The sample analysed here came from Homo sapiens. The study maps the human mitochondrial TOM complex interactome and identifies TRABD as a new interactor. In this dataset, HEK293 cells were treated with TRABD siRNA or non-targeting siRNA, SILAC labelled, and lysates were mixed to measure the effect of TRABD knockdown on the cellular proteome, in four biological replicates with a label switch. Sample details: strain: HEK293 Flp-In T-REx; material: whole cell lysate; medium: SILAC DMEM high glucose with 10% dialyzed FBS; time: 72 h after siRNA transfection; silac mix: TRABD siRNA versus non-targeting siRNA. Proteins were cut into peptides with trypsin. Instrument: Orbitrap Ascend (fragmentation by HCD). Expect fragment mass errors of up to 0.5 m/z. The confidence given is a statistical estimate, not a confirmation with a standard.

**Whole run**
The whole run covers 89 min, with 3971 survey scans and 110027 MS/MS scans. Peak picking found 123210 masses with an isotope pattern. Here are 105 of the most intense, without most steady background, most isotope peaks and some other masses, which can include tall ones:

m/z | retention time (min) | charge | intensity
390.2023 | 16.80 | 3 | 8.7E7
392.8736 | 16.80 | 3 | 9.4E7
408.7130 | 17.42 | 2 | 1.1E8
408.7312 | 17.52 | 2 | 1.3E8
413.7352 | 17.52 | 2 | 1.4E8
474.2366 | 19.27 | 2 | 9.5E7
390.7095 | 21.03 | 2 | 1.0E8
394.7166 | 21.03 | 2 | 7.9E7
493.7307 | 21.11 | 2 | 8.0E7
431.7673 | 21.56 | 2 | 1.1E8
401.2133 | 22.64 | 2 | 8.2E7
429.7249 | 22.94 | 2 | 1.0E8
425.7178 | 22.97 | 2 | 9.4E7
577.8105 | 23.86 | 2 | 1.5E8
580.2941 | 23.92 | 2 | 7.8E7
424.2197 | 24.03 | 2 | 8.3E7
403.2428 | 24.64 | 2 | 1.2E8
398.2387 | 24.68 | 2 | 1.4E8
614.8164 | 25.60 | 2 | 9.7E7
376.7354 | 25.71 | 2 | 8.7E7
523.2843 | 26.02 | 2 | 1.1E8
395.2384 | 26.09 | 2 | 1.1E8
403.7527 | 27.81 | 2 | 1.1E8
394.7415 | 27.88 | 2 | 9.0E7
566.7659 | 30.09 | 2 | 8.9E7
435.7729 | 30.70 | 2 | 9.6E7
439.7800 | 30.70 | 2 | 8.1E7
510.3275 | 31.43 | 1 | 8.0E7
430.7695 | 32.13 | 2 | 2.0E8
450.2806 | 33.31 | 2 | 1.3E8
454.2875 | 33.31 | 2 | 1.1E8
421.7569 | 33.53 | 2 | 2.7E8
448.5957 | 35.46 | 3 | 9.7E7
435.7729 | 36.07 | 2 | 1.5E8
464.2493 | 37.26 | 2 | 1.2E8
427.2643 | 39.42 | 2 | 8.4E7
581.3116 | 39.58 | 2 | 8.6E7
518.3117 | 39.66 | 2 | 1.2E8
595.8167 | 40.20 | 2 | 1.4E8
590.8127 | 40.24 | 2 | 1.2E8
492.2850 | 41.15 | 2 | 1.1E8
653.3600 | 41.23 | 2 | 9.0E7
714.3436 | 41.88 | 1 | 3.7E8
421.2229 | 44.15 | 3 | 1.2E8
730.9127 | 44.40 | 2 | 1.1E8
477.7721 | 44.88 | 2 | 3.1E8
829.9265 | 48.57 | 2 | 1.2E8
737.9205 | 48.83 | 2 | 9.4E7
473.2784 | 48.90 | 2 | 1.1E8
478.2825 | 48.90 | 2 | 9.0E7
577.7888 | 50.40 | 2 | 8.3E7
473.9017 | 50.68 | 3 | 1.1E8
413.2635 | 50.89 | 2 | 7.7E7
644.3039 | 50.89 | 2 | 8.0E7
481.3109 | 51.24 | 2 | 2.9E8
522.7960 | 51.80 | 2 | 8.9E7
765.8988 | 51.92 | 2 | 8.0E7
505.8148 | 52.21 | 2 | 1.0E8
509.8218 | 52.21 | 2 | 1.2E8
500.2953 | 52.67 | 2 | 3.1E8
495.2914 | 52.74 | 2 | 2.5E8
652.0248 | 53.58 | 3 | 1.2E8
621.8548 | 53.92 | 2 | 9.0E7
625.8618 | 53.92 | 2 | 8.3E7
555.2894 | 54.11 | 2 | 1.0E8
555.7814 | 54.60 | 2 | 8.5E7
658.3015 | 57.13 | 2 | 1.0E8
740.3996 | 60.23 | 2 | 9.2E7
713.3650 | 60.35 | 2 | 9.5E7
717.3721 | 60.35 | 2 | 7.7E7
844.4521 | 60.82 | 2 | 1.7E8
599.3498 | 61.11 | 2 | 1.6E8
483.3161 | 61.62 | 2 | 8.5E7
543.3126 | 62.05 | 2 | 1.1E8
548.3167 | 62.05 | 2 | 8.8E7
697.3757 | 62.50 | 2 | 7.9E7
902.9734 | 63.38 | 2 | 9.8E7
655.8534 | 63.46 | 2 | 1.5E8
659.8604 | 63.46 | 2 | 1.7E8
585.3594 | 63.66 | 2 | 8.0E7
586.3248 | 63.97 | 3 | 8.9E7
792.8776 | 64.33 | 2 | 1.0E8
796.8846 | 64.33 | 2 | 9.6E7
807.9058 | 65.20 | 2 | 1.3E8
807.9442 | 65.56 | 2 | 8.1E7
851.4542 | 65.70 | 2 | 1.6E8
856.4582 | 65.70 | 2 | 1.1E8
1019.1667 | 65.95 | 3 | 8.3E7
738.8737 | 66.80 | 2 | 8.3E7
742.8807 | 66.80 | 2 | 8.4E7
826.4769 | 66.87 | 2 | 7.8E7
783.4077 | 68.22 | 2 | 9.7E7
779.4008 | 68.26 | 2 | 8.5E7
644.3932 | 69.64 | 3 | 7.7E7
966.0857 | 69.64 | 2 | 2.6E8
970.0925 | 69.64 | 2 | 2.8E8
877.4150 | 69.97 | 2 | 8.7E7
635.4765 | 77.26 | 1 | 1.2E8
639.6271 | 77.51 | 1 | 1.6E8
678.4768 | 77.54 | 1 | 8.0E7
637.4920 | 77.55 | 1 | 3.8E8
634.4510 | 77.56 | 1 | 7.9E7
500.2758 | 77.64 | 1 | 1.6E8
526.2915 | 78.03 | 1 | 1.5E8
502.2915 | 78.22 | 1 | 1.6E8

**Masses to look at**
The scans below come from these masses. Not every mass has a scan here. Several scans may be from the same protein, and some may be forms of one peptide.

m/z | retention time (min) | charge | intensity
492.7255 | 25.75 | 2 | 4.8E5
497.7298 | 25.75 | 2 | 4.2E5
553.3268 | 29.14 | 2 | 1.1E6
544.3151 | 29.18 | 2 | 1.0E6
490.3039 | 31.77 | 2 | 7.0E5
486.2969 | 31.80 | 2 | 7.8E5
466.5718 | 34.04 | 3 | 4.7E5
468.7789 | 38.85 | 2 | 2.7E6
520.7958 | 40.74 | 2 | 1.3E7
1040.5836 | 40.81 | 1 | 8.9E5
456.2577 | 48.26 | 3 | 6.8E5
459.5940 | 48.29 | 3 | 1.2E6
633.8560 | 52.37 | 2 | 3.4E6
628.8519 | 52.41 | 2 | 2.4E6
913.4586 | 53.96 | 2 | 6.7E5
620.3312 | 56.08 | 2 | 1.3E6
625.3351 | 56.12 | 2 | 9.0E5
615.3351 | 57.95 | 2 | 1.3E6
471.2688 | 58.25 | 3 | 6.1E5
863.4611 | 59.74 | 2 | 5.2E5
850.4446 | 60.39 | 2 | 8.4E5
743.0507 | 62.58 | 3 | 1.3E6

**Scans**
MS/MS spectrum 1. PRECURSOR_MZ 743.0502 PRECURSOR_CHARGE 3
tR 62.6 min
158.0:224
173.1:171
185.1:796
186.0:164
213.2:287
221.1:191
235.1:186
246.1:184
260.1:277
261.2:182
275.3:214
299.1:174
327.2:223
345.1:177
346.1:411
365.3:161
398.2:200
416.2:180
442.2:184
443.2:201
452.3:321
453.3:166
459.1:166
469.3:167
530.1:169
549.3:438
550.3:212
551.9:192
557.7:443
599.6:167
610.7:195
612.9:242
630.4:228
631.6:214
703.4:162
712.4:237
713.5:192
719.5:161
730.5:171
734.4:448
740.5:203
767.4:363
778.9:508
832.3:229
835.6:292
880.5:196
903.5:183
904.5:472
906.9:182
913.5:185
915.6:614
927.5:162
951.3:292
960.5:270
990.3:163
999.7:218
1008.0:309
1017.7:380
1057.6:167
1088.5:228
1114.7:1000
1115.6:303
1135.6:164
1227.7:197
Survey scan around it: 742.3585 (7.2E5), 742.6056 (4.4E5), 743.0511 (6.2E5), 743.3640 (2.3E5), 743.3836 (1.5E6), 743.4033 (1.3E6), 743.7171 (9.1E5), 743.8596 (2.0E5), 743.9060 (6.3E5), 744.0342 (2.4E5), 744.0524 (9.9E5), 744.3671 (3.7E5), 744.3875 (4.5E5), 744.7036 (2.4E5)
Top candidate: LVNAC(+57.02)LAEELPHIHAFEQK(+8.01)
ID confidence: 99%
Protein: BolA-like protein 2 (BOLA2, Q9H3K6)
Peak annotations:
213.2 b2
327.2 b3
398.2 b4
630.4 y5
767.4 y6
778.9 y13 2+
880.5 y7
915.6 y15 2+
951.3 y16 2+
1008.0 y17 2+
1017.7 y8
1057.6 y18 2+
1114.7 y9
1115.6 y9 isotope
1227.7 y10

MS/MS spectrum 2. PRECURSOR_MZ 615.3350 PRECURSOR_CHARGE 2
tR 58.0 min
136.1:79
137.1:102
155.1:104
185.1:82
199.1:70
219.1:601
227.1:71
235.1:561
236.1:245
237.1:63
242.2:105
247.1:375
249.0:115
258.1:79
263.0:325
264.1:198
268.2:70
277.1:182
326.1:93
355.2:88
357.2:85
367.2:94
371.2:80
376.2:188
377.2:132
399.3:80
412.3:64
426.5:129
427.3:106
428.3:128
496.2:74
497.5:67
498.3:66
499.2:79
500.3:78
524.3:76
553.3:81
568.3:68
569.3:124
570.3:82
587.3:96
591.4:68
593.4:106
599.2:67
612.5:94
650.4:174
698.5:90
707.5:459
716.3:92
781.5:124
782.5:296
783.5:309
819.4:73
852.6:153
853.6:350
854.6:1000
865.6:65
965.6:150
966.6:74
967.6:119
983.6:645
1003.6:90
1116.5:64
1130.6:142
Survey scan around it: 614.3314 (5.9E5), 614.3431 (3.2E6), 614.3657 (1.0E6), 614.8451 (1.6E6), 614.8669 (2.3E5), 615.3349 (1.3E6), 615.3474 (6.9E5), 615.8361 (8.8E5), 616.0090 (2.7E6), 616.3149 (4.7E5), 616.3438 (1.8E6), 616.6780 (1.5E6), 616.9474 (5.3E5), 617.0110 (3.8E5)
Top candidate: VFEFGGPEVLK(+8.01)
ID confidence: 99%
Protein: Quinone oxidoreductase (CRYZ, Q08257)
Peak annotations:
137.1 y1-H2O
155.1 y1
219.1 a2
247.1 b2
268.2 y2
367.2 y3
376.2 b3
593.4 y5
650.4 y6
707.5 y7
854.6 y8
983.6 y9
1130.6 y10

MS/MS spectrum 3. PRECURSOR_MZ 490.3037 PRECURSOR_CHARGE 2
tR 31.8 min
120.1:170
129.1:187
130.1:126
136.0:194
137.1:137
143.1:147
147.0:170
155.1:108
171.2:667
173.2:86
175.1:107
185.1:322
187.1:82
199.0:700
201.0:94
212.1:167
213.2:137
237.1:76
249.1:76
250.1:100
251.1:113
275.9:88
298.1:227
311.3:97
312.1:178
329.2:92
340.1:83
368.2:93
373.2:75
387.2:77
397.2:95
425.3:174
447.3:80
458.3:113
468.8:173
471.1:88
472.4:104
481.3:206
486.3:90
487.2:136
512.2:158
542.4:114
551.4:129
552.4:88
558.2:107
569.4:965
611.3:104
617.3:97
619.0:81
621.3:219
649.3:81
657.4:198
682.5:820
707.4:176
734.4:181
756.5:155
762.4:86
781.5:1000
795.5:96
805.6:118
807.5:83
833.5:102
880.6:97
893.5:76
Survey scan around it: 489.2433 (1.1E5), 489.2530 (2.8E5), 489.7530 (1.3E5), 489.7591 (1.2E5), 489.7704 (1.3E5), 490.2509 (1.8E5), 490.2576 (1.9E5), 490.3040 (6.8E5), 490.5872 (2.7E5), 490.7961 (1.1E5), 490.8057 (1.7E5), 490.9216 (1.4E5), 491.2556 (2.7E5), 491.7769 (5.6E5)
Top candidate: VVVLGSGGVGK(+8.01)
ID confidence: 99%
Protein: Ras-related protein Rap-2c (RAP2C, Q9Y3L5) (or a close relative)
Peak annotations:
155.1 y1
171.2 a2
199.0 b2
212.1 y2
298.1 b3
311.3 y3
368.2 y4
425.3 y5
481.3 parent-H2O 2+
512.2 y6
569.4 y7
682.5 y8
781.5 y9
807.5 b10-H2O
880.6 y10

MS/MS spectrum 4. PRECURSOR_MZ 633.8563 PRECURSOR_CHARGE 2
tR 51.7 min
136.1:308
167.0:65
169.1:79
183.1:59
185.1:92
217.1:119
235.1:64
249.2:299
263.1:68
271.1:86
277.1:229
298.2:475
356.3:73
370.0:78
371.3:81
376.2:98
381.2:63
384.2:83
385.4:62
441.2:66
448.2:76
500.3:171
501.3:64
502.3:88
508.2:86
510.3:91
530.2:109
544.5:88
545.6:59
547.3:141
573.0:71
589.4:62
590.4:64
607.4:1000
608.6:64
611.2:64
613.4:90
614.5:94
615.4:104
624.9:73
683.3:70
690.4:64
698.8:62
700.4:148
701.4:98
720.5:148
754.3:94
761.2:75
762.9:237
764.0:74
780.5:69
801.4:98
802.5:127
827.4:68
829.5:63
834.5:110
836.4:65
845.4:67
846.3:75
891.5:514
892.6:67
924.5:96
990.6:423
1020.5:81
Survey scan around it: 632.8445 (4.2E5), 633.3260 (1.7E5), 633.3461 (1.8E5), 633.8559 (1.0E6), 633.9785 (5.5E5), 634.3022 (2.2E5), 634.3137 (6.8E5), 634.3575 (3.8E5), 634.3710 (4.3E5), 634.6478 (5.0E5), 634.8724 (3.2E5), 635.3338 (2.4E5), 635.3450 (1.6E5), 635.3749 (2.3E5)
Top candidate: IYVGNLPPDIR(+10.01)
ID confidence: 99%
Protein: Serine/arginine-rich splicing factor 1 (SRSF1, Q07955)
Peak annotations:
136.1 imm Y
185.1 y1
249.2 a2
277.1 b2
298.2 y2
376.2 b3
510.3 y4
530.2 b5-NH3
547.3 b5
589.4 y5-H2O
590.4 y5-NH3
607.4 y5
608.6 y5 isotope
624.9 parent-H2O 2+
720.5 y6
834.5 y7
891.5 y8
892.6 y8 isotope
990.6 y9

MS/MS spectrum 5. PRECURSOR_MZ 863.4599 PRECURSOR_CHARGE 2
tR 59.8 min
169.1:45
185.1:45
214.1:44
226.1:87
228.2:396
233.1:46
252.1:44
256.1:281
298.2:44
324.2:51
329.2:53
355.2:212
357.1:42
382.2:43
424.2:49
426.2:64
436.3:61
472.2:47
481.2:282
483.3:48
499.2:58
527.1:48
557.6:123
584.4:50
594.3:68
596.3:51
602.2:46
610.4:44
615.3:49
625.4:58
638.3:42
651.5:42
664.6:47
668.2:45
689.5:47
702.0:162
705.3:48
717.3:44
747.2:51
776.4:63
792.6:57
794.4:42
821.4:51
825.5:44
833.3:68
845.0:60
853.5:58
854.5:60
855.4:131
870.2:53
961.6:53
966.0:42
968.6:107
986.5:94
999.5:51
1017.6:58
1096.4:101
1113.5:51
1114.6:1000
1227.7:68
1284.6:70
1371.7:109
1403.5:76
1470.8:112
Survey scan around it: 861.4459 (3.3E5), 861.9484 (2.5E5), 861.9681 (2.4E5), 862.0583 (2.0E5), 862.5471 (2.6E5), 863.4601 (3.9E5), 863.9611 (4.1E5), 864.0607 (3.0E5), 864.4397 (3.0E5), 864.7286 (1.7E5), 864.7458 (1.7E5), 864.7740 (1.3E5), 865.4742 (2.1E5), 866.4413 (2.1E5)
Top candidate: (+57.02)-VVVSGLPPSGSWQDLK
ID confidence: 65%
Protein: Serine/arginine-rich splicing factor 1 (SRSF1, Q07955), if the peptide is right
Peak annotations:
228.2 a2
256.1 b2
355.2 b3
424.2 b4-H2O
481.2 b5-H2O
499.2 b5
557.6 y10 2+
584.4 a6
594.3 b6-H2O
689.5 y5
776.4 y6
833.3 y7
854.5 parent-H2O 2+
855.4 parent-NH3 2+
999.5 y9-H2O
1017.6 y9
1096.4 y10-H2O
1114.6 y10
1227.7 y11
1284.6 y12
1371.7 y13
1470.8 y14

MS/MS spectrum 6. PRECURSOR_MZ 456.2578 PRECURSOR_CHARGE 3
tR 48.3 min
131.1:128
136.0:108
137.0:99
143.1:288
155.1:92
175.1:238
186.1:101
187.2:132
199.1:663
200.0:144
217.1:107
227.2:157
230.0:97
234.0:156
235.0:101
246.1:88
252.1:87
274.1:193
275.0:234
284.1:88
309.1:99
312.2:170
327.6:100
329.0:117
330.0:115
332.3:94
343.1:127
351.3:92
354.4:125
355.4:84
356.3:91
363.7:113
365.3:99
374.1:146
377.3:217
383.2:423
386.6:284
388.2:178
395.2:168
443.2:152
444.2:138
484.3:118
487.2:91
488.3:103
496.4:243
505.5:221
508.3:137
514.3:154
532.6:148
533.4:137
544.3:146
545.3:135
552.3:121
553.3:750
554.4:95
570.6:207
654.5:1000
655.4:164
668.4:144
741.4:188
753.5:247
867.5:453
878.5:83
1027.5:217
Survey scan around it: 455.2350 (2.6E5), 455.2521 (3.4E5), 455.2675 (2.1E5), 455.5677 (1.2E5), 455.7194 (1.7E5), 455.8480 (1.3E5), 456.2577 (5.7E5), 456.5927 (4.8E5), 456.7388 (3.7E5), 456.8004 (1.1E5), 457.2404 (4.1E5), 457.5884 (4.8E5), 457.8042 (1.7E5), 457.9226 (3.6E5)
Top candidate: LIIC(+57.02)NVTGIAHR
ID confidence: 99%
Protein: Transcription elongation factor SPT6 (SUPT6H, Q7KZ85)
Peak annotations:
175.1 y1
199.1 a2
227.2 b2
312.2 y2
365.3 y3-H2O
377.3 y7 2+
383.2 y3
496.4 y4
514.3 y9 2+
553.3 y5
554.4 y5 isotope
654.5 y6
655.4 y6 isotope
753.5 y7
867.5 y8
1027.5 y9

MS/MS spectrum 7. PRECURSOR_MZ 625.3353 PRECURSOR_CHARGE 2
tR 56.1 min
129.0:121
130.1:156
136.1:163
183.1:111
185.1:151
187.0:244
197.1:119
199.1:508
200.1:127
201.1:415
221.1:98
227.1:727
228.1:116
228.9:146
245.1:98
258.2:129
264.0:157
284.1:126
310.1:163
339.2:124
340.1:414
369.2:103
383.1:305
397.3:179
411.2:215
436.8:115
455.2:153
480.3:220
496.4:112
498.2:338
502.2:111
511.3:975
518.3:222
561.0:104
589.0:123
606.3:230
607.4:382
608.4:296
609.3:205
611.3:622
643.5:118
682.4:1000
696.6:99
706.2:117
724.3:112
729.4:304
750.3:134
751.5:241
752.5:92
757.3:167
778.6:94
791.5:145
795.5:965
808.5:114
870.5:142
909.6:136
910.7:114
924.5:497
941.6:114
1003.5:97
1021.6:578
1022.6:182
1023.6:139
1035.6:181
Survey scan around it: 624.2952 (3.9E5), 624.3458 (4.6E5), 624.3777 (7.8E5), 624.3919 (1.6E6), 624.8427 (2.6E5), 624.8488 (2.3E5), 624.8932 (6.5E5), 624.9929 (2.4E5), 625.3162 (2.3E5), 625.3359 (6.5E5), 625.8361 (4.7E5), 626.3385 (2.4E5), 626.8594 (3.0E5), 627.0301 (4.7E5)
Top candidate: DLPELALDTPR(+10.01)
ID confidence: 99%
Protein: Programmed cell death protein 4 (PDCD4, Q53EL6)
Peak annotations:
185.1 y1
201.1 a2
383.1 y3
455.2 b4
480.3 y4-H2O
498.2 y4
511.3 y9 2+
611.3 y5
682.4 y6
795.5 y7
924.5 y8
1003.5 y9-H2O
1021.6 y9
1022.6 y9 isotope

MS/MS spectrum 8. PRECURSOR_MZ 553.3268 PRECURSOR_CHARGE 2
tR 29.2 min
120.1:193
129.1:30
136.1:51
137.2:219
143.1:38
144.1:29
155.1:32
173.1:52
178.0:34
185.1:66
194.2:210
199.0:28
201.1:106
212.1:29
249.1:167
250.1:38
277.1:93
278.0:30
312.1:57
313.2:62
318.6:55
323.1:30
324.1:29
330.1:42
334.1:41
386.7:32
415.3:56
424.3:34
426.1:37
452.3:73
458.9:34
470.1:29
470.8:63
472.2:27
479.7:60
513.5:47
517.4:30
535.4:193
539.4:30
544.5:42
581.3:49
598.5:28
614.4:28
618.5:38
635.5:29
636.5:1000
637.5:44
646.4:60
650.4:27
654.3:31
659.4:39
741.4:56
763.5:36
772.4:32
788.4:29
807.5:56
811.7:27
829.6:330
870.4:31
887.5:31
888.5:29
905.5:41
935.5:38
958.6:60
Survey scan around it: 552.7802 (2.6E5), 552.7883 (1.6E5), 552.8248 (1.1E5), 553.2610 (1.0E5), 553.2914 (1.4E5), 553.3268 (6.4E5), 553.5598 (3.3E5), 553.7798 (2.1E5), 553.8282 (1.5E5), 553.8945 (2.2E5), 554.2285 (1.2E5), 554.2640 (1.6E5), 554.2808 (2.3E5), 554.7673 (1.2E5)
Top candidate: FEGK(+8.01)PLLQR(+10.01)
ID confidence: 99%
Protein: BolA-like protein 2 (BOLA2, Q9H3K6)
Peak annotations:
185.1 y1
249.1 a2
277.1 b2
313.2 y2
334.1 b3
452.3 b4-H2O
539.4 y4
636.5 y5
637.5 y5 isotope
772.4 y6
829.6 y7
958.6 y8

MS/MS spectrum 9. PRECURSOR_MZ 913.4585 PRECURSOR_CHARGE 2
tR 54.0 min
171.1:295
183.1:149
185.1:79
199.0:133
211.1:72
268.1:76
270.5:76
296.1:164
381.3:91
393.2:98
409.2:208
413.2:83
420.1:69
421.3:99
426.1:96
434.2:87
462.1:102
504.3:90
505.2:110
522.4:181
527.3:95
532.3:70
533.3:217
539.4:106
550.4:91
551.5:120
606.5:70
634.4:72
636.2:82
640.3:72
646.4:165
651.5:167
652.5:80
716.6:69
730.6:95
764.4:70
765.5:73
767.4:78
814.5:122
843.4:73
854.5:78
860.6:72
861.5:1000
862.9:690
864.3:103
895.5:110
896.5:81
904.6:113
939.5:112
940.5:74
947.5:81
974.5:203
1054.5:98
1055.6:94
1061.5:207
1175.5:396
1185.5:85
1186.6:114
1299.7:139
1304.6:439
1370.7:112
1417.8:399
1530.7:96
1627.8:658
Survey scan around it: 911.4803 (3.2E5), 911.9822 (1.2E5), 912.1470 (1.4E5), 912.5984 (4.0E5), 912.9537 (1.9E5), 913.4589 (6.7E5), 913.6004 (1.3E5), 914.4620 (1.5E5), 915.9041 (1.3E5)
Top candidate: TPPLLENSLPQC(+57.02)YQR(+10.01)
ID confidence: 99%
Protein: Zinc transporter 7 (SLC30A7, Q8NEW0)
Peak annotations:
171.1 a2
185.1 y1
199.0 b2
268.1 a3
296.1 b3
381.3 a4
409.2 b4
504.3 b5-H2O
522.4 b5
634.4 b6-NH3
636.2 y4
651.5 b6
652.5 b6 isotope
764.4 y5
765.5 b7
814.5 y13 2+
843.4 y6-H2O
861.5 y6
862.9 y14 2+
904.6 parent-H2O 2+
947.5 b9-H2O
974.5 y7
1061.5 y8
1175.5 y9
1304.6 y10
1417.8 y11
1530.7 y12
1627.8 y13

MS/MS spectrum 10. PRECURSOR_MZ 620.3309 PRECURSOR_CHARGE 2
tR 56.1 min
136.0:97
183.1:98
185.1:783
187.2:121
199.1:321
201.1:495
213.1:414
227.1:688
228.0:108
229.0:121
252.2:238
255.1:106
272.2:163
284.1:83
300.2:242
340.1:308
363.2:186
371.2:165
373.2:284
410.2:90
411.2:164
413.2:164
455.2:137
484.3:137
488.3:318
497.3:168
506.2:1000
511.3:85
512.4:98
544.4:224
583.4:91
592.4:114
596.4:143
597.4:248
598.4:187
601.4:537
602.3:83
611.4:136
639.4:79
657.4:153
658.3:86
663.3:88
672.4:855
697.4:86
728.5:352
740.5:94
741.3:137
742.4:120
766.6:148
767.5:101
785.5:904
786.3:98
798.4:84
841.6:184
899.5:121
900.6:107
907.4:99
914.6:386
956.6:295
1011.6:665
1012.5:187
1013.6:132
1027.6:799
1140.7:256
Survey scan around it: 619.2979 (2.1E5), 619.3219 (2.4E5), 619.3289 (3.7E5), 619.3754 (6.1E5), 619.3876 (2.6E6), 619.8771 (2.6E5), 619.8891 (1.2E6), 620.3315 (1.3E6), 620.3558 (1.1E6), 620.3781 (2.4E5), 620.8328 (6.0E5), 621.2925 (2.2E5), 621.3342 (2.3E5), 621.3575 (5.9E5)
Relative to scan 7, this peptide measures about 10.01 Da lighter. The peaks in common include that scan's b4. Moved by the same mass: that scan's y3 to 373.2, y4 to 488.3, y5 to 601.4, y6 to 672.4, y7 to 785.5.
Top candidate: DLPELALDTPR
ID confidence: 99%
Protein: Programmed cell death protein 4 (PDCD4, Q53EL6)
Peak annotations:
201.1 a2
229.0 b2
272.2 y2
373.2 y3
455.2 b4
488.3 y4
506.2 y9 2+
601.4 y5
602.3 y5 isotope
611.4 parent-H2O 2+
639.4 b6
672.4 y6
785.5 y7
786.3 y7 isotope
914.6 y8
1011.6 y9
1012.5 y9 isotope

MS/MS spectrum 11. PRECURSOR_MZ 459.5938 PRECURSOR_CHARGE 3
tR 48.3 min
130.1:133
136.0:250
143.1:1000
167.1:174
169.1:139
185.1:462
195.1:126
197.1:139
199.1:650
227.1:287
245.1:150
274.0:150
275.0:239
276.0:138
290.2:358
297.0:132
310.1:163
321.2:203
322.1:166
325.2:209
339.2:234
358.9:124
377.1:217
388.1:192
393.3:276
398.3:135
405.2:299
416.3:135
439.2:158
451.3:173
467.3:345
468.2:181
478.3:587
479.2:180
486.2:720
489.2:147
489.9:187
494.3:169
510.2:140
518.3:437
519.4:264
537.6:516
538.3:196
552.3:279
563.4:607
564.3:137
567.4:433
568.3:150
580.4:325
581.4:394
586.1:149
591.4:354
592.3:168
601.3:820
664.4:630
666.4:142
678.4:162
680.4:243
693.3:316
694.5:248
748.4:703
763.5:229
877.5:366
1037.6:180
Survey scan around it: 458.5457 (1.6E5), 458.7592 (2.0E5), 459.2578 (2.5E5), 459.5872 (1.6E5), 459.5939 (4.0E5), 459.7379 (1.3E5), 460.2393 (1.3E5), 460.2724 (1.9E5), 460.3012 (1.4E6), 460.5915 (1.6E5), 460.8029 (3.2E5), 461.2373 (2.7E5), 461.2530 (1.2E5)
Compared with scan 6, the neutral mass is about 10.01 Da heavier. Shared peaks include scan 6's b2. Moved by the same mass: scan 6's y1 to 185.1, y3 to 393.3, y5 to 563.4, y6 to 664.4, y7 to 763.5.
Top candidate: LIIC(+57.02)NVTGIAHR(+10.01)
ID confidence: 99%
Protein: Transcription elongation factor SPT6 (SUPT6H, Q7KZ85)
Peak annotations:
185.1 y1
199.1 a2
227.1 b2
393.3 y3
439.2 y8 2+
563.4 y5
564.3 y5 isotope
664.4 y6
763.5 y7
877.5 y8
1037.6 y9

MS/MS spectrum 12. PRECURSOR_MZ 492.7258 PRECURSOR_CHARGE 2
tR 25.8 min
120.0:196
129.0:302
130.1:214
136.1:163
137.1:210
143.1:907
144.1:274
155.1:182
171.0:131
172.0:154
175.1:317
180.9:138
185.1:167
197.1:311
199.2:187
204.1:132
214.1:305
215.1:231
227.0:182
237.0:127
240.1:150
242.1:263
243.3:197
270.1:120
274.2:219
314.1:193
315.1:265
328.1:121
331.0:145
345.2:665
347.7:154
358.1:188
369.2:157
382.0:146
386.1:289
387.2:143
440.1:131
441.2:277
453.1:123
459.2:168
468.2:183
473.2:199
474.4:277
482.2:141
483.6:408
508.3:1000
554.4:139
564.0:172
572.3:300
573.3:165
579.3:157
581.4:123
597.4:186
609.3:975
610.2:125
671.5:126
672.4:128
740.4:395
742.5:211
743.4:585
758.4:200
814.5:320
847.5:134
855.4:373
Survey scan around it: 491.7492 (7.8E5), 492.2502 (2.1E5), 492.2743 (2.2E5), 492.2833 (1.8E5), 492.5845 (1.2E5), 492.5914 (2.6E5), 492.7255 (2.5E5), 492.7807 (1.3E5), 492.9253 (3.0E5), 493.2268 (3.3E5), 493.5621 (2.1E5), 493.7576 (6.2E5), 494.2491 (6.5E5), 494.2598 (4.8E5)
Top candidate: EDMTYAVR
ID confidence: 99%
Protein: Serine/arginine-rich splicing factor 1 (SRSF1, Q07955)
Peak annotations:
136.1 imm Y
175.1 y1
227.0 b2-H2O
274.2 y2
345.2 y3
358.1 b3-H2O
459.2 b4-H2O
483.6 parent-H2O 2+
508.3 y4
609.3 y5
610.2 y5 isotope
740.4 y6
855.4 y7

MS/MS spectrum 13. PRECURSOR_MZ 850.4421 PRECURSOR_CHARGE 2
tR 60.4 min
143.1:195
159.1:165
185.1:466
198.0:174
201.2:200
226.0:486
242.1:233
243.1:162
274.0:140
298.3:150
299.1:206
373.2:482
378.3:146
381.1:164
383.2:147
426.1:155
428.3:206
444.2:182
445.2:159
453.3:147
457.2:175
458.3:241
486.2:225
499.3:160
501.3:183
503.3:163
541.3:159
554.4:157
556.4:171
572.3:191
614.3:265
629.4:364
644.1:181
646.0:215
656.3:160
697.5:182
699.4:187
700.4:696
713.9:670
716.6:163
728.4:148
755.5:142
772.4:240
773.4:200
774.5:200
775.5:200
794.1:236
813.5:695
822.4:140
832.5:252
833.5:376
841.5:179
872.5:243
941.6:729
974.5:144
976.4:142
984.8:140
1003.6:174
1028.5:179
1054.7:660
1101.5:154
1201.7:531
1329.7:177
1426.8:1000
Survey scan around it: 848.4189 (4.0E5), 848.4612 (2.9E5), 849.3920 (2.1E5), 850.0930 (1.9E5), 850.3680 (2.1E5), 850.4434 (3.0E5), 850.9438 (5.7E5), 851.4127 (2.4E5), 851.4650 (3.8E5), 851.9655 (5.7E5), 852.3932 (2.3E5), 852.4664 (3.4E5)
Top candidate: LC(+57.02)PQFLQLASANTAR(+10.01)
ID confidence: 99%
Protein: STAM-binding protein (STAMBP, O95630)
Peak annotations:
185.1 y1
274.0 b2
453.3 y4-H2O
499.3 b4
629.4 y6
700.4 y7
713.9 y13 2+
794.1 y14 2+
813.5 y8
841.5 parent-H2O 2+
941.6 y9
1054.7 y10
1201.7 y11
1329.7 y12
1426.8 y13

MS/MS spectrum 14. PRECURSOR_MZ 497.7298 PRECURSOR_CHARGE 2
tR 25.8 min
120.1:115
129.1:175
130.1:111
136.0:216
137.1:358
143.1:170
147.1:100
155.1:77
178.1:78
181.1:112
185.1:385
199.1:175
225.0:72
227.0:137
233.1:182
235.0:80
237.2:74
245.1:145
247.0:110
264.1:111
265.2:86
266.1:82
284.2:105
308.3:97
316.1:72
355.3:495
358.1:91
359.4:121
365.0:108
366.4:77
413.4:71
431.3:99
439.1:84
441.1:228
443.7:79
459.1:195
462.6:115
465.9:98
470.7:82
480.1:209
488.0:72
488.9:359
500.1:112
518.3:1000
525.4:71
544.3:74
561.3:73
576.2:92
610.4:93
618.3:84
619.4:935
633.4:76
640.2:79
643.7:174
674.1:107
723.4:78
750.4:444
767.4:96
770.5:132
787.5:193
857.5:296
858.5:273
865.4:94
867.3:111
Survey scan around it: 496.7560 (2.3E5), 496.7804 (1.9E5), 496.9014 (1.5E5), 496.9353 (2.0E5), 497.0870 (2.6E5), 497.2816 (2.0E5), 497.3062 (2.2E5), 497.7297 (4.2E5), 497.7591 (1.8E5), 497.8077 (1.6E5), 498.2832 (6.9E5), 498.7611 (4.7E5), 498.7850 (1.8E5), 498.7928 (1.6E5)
Against scan 12, this peptide measures about 10.01 Da heavier. Moved by the same mass: that scan's y1 to 185.1, y2 to 284.2, y3 to 355.3, y4 to 518.3, y5 to 619.4.
Top candidate: EDMTYAVR(+10.01)
ID confidence: 99%
Protein: Serine/arginine-rich splicing factor 1 (SRSF1, Q07955)
Peak annotations:
136.0 imm Y
185.1 y1
227.0 b2-H2O
245.1 b2
284.2 y2
355.3 y3
358.1 b3-H2O
459.1 b4-H2O
488.9 parent-H2O 2+
518.3 y4
619.4 y5
640.2 b5
750.4 y6
865.4 y7

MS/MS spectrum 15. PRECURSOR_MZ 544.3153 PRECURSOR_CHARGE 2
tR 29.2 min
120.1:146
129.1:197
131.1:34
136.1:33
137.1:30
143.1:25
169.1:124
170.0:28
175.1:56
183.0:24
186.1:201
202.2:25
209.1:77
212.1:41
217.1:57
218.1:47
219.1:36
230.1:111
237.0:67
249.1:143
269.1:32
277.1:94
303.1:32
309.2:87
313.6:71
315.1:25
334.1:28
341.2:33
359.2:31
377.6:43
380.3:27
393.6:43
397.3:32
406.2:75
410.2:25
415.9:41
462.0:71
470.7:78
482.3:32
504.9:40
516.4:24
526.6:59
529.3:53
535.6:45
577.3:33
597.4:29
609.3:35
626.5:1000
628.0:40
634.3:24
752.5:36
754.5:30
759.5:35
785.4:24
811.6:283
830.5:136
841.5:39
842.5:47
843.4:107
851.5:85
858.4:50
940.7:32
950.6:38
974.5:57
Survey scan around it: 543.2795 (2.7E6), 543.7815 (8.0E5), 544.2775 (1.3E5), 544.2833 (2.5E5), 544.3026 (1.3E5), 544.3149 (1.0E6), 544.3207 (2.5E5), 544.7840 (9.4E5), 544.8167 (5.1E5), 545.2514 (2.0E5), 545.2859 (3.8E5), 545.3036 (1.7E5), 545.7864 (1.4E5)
Relative to scan 8, this peptide measures about 18.02 Da lighter. Shared peaks include scan 8's b2 and b3. Shifted by that mass: that scan's y6 to 754.5, y7 to 811.6.
Top candidate: FEGKPLLQR
ID confidence: 99%
Protein: BolA-like protein 2 (BOLA2, Q9H3K6)
Peak annotations:
175.1 y1
249.1 a2
277.1 b2
303.1 y2
334.1 b3
529.3 y4
609.3 y5-NH3
626.5 y5
754.5 y6
785.4 b7
811.6 y7

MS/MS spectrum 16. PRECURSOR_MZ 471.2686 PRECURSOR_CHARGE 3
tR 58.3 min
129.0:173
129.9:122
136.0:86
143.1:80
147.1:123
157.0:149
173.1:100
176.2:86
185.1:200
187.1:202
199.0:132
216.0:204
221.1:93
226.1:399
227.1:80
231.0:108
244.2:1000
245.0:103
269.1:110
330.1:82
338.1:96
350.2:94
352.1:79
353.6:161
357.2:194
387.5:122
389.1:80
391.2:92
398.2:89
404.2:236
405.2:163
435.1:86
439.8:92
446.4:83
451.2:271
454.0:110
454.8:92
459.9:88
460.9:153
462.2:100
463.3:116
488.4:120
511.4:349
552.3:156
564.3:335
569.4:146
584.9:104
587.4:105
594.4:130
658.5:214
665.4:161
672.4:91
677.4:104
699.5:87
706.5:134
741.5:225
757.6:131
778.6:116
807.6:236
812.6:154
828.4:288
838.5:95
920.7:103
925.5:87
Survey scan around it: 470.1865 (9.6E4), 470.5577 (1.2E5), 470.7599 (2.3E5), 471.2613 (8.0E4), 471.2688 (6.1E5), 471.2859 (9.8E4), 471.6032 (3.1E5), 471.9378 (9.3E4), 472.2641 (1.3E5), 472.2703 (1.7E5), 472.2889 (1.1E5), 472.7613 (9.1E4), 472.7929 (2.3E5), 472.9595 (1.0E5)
Top candidate: NEFTITHVLIPK
ID confidence: 99%
Protein: STAM-binding protein (STAMBP, O95630)
Peak annotations:
147.1 y1
226.1 b2-H2O or y2-H2O
244.2 y2
353.6 b6 2+ or y6 2+
357.2 y3
391.2 b3
404.2 y7 2+
460.9 y8 2+
511.4 y9 2+
569.4 y5
584.9 y10 2+ or b10 2+
706.5 y6
807.6 y7
920.7 y8

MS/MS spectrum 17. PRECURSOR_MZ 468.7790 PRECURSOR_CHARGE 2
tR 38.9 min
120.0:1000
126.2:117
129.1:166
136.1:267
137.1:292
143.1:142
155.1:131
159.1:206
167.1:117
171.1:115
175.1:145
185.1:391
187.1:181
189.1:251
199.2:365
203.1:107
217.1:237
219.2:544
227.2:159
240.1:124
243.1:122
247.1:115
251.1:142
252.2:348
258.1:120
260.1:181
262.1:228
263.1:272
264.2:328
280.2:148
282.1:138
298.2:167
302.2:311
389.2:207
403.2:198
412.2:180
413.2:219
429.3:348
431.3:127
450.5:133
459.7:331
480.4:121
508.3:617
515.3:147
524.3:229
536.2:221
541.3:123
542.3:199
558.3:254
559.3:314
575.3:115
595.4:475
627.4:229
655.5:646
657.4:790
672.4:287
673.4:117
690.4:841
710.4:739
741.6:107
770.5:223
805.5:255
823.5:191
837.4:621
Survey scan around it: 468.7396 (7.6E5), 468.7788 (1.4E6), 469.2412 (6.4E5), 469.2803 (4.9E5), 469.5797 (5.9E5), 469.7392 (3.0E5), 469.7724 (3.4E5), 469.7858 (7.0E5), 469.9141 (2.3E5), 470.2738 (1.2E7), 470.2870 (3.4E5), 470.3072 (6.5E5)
Top candidate: LR(+10.01)VEFPR(+10.01)
ID confidence: 99%
Protein: Serine/arginine-rich splicing factor 1 (SRSF1, Q07955) (or a close relative)
Peak annotations:
120.0 imm F
167.1 y1-H2O
185.1 y1
252.2 a2
262.1 b2-H2O
263.1 b2-NH3
264.2 y2-H2O
280.2 b2
282.1 y2
429.3 y3
459.7 parent-H2O 2+
480.4 a4
508.3 b4
558.3 y4
655.5 b5
657.4 y5
805.5 y6-H2O
823.5 y6

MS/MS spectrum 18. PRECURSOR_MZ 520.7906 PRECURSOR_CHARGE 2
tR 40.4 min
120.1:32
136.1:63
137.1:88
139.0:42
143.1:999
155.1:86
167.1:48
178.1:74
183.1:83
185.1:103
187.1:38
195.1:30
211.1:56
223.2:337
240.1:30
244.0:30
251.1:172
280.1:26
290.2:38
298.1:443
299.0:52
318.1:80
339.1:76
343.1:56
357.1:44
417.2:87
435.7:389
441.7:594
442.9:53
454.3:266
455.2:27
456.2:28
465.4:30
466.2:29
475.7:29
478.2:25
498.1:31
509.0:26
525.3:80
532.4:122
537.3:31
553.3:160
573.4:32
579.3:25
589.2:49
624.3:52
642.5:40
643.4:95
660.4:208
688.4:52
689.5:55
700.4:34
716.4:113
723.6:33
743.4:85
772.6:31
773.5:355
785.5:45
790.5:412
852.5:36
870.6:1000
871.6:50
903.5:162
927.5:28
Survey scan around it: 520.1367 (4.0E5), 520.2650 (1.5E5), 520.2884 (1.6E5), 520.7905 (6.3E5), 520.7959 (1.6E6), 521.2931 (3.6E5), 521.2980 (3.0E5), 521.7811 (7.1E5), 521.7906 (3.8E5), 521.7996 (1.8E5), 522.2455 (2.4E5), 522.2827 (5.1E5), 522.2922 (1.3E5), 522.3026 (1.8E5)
Top candidate: HITLYDIR(+10.01)
ID confidence: 99%
Protein: Transcription elongation factor SPT6 (SUPT6H, Q7KZ85)
Peak annotations:
136.1 imm Y
167.1 y1-H2O
185.1 y1
223.2 a2
251.1 b2
298.1 y2
465.4 b4
689.5 y5
743.4 b6
790.5 y6
903.5 y7

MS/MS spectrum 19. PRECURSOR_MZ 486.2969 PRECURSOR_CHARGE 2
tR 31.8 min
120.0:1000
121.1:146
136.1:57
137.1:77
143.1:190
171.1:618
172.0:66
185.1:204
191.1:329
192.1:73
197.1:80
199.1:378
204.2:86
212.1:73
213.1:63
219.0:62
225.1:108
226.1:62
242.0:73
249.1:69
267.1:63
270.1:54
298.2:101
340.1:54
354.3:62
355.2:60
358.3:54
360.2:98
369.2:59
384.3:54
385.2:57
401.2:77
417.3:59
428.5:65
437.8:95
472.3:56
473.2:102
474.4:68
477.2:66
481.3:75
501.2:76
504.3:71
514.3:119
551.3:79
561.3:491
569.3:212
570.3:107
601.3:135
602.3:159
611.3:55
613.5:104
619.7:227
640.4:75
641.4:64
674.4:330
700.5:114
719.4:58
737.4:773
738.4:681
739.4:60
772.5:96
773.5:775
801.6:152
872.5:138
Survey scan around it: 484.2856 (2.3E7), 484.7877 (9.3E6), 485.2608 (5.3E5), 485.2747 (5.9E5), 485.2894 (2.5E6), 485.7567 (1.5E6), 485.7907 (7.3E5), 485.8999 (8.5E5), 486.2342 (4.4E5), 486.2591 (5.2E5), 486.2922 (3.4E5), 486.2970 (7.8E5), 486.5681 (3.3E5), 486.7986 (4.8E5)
Against scan 3, this peptide measures about 8.01 Da lighter. The peaks in common include scan 3's b2 and b3. Shifted by that mass: scan 3's y2 to 204.2, y4 to 360.2, y5 to 417.3, y6 to 504.3, y7 to 561.3.
Top candidate: VVVLGSGGVGK
ID confidence: 99%
Protein: Ras-related protein Rap-2c (RAP2C, Q9Y3L5) (or a close relative)
Peak annotations:
171.1 a2
199.1 b2
204.2 y2
270.1 a3
298.2 b3
360.2 y4
417.3 y5
504.3 y6
561.3 y7
674.4 y8
773.5 y9
872.5 y10

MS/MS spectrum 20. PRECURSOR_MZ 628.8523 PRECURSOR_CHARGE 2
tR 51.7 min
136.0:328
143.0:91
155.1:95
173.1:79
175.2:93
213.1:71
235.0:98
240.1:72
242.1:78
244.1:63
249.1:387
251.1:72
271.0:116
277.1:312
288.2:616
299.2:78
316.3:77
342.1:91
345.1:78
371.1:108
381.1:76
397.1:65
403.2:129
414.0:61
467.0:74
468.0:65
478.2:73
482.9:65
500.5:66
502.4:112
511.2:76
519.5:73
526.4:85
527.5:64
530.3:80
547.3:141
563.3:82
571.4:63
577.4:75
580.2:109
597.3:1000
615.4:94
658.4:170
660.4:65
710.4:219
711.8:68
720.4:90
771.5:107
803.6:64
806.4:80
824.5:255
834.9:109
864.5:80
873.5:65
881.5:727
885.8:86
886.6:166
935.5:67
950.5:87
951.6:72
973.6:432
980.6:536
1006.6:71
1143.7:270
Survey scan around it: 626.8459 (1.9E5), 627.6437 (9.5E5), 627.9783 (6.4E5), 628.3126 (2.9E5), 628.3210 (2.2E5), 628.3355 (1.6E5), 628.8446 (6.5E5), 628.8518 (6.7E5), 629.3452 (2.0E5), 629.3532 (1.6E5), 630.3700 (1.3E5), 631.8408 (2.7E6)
Relative to scan 4, the neutral mass is about 10.01 Da lighter. Shared peaks include scan 4's b2 and b5. Moved by the same mass: scan 4's y1 to 175.2, y2 to 288.2, y4 to 500.5, y5 to 597.3, y6 to 710.4.
Top candidate: IYVGNLPPDIR
ID confidence: 99%
Protein: Serine/arginine-rich splicing factor 1 (SRSF1, Q07955)
Peak annotations:
136.0 imm Y
175.2 y1
249.1 a2
277.1 b2
288.2 y2
299.2 y5 2+
403.2 y3
500.5 y4
530.3 b5-NH3
547.3 b5
597.3 y5
660.4 b6
710.4 y6
806.4 y7-H2O
824.5 y7
864.5 y8-NH3
881.5 y8
980.6 y9
1143.7 y10

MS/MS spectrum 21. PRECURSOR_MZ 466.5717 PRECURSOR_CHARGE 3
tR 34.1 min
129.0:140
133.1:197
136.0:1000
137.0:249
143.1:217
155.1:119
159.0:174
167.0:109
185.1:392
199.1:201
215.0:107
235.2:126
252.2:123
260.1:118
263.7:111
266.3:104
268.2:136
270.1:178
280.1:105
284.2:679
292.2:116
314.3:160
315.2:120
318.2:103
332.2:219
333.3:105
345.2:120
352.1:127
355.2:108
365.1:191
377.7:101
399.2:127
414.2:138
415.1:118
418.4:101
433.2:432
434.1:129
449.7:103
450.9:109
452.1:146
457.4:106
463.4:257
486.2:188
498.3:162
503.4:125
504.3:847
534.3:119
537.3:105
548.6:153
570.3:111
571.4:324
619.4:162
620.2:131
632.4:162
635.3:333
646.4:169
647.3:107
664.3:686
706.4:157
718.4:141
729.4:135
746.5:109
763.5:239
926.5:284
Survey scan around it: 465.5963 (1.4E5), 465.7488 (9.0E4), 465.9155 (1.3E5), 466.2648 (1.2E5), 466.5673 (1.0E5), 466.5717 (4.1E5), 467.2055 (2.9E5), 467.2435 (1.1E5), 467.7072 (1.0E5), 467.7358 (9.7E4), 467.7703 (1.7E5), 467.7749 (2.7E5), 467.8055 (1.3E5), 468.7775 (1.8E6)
Top candidate: VSDGIYQHVDVR(+10.01)
ID confidence: 99%
Protein: Transcription elongation factor SPT6 (SUPT6H, Q7KZ85)
Peak annotations:
136.0 imm Y
185.1 y1
284.2 y2
318.2 b6 2+ or y5 2+
399.2 y3
450.9 b8 2+
498.3 y4
635.3 y5 or b6
763.5 y6 or b7
926.5 y7

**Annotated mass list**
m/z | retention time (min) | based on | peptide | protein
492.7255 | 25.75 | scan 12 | EDMTYAVR | SRSF1
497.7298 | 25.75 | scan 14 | EDMTYAVR(+10.01) | SRSF1
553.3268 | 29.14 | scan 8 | FEGK(+8.01)PLLQR(+10.01) | BOLA2
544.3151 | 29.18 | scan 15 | FEGKPLLQR | BOLA2
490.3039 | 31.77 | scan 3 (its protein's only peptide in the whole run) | VVVLGSGGVGK(+8.01) | RAP2C (or a close relative) (rests on one peptide)
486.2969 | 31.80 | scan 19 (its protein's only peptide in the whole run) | VVVLGSGGVGK | RAP2C (or a close relative) (rests on one peptide)
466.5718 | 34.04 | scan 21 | VSDGIYQHVDVR(+10.01) | SUPT6H
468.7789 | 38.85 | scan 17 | LR(+10.01)VEFPR(+10.01) | SRSF1 (or a close relative)
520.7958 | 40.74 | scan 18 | HITLYDIR(+10.01) | SUPT6H
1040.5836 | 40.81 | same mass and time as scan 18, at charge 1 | HITLYDIR(+10.01) | SUPT6H
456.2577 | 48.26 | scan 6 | LIIC(+57.02)NVTGIAHR | SUPT6H
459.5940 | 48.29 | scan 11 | LIIC(+57.02)NVTGIAHR(+10.01) | SUPT6H
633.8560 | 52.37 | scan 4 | IYVGNLPPDIR(+10.01) | SRSF1
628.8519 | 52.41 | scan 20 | IYVGNLPPDIR | SRSF1
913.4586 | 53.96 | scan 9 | TPPLLENSLPQC(+57.02)YQR(+10.01) | SLC30A7
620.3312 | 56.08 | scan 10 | DLPELALDTPR | PDCD4
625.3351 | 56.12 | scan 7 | DLPELALDTPR(+10.01) | PDCD4
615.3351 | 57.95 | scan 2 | VFEFGGPEVLK(+8.01) | CRYZ
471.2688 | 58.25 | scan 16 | NEFTITHVLIPK | STAMBP
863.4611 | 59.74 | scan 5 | (+57.02)-VVVSGLPPSGSWQDLK (uncertain) | SRSF1, if the peptide is right
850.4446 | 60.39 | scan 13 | LC(+57.02)PQFLQLASANTAR(+10.01) | STAMBP
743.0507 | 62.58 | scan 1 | LVNAC(+57.02)LAEELPHIHAFEQK(+8.01) | BOLA2

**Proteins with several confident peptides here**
- Scans 1, 8 and 15: 2 peptides of BolA-like protein 2 (BOLA2, Q9H3K6). These scans cover residues 44-52 and 55-73 of its 86 residues.
- Scans 4, 12, 14, 17 and 20: 3 peptides of Serine/arginine-rich splicing factor 1 (SRSF1, Q07955). These scans cover residues 18-28, 84-90 and 166-173 of its 248 residues. 1 of the peptides could also come from a close relative. Scan 5 may belong here too.
- Scans 6, 11, 18 and 21: 3 peptides of Transcription elongation factor SPT6 (SUPT6H, Q7KZ85). These scans cover residues 1120-1127, 1166-1177 and 1373-1384 of its 1726 residues.
- Scans 13 and 16: 2 peptides of STAM-binding protein (STAMBP, O95630). These scans cover residues 263-277 and 292-303 of its 424 residues.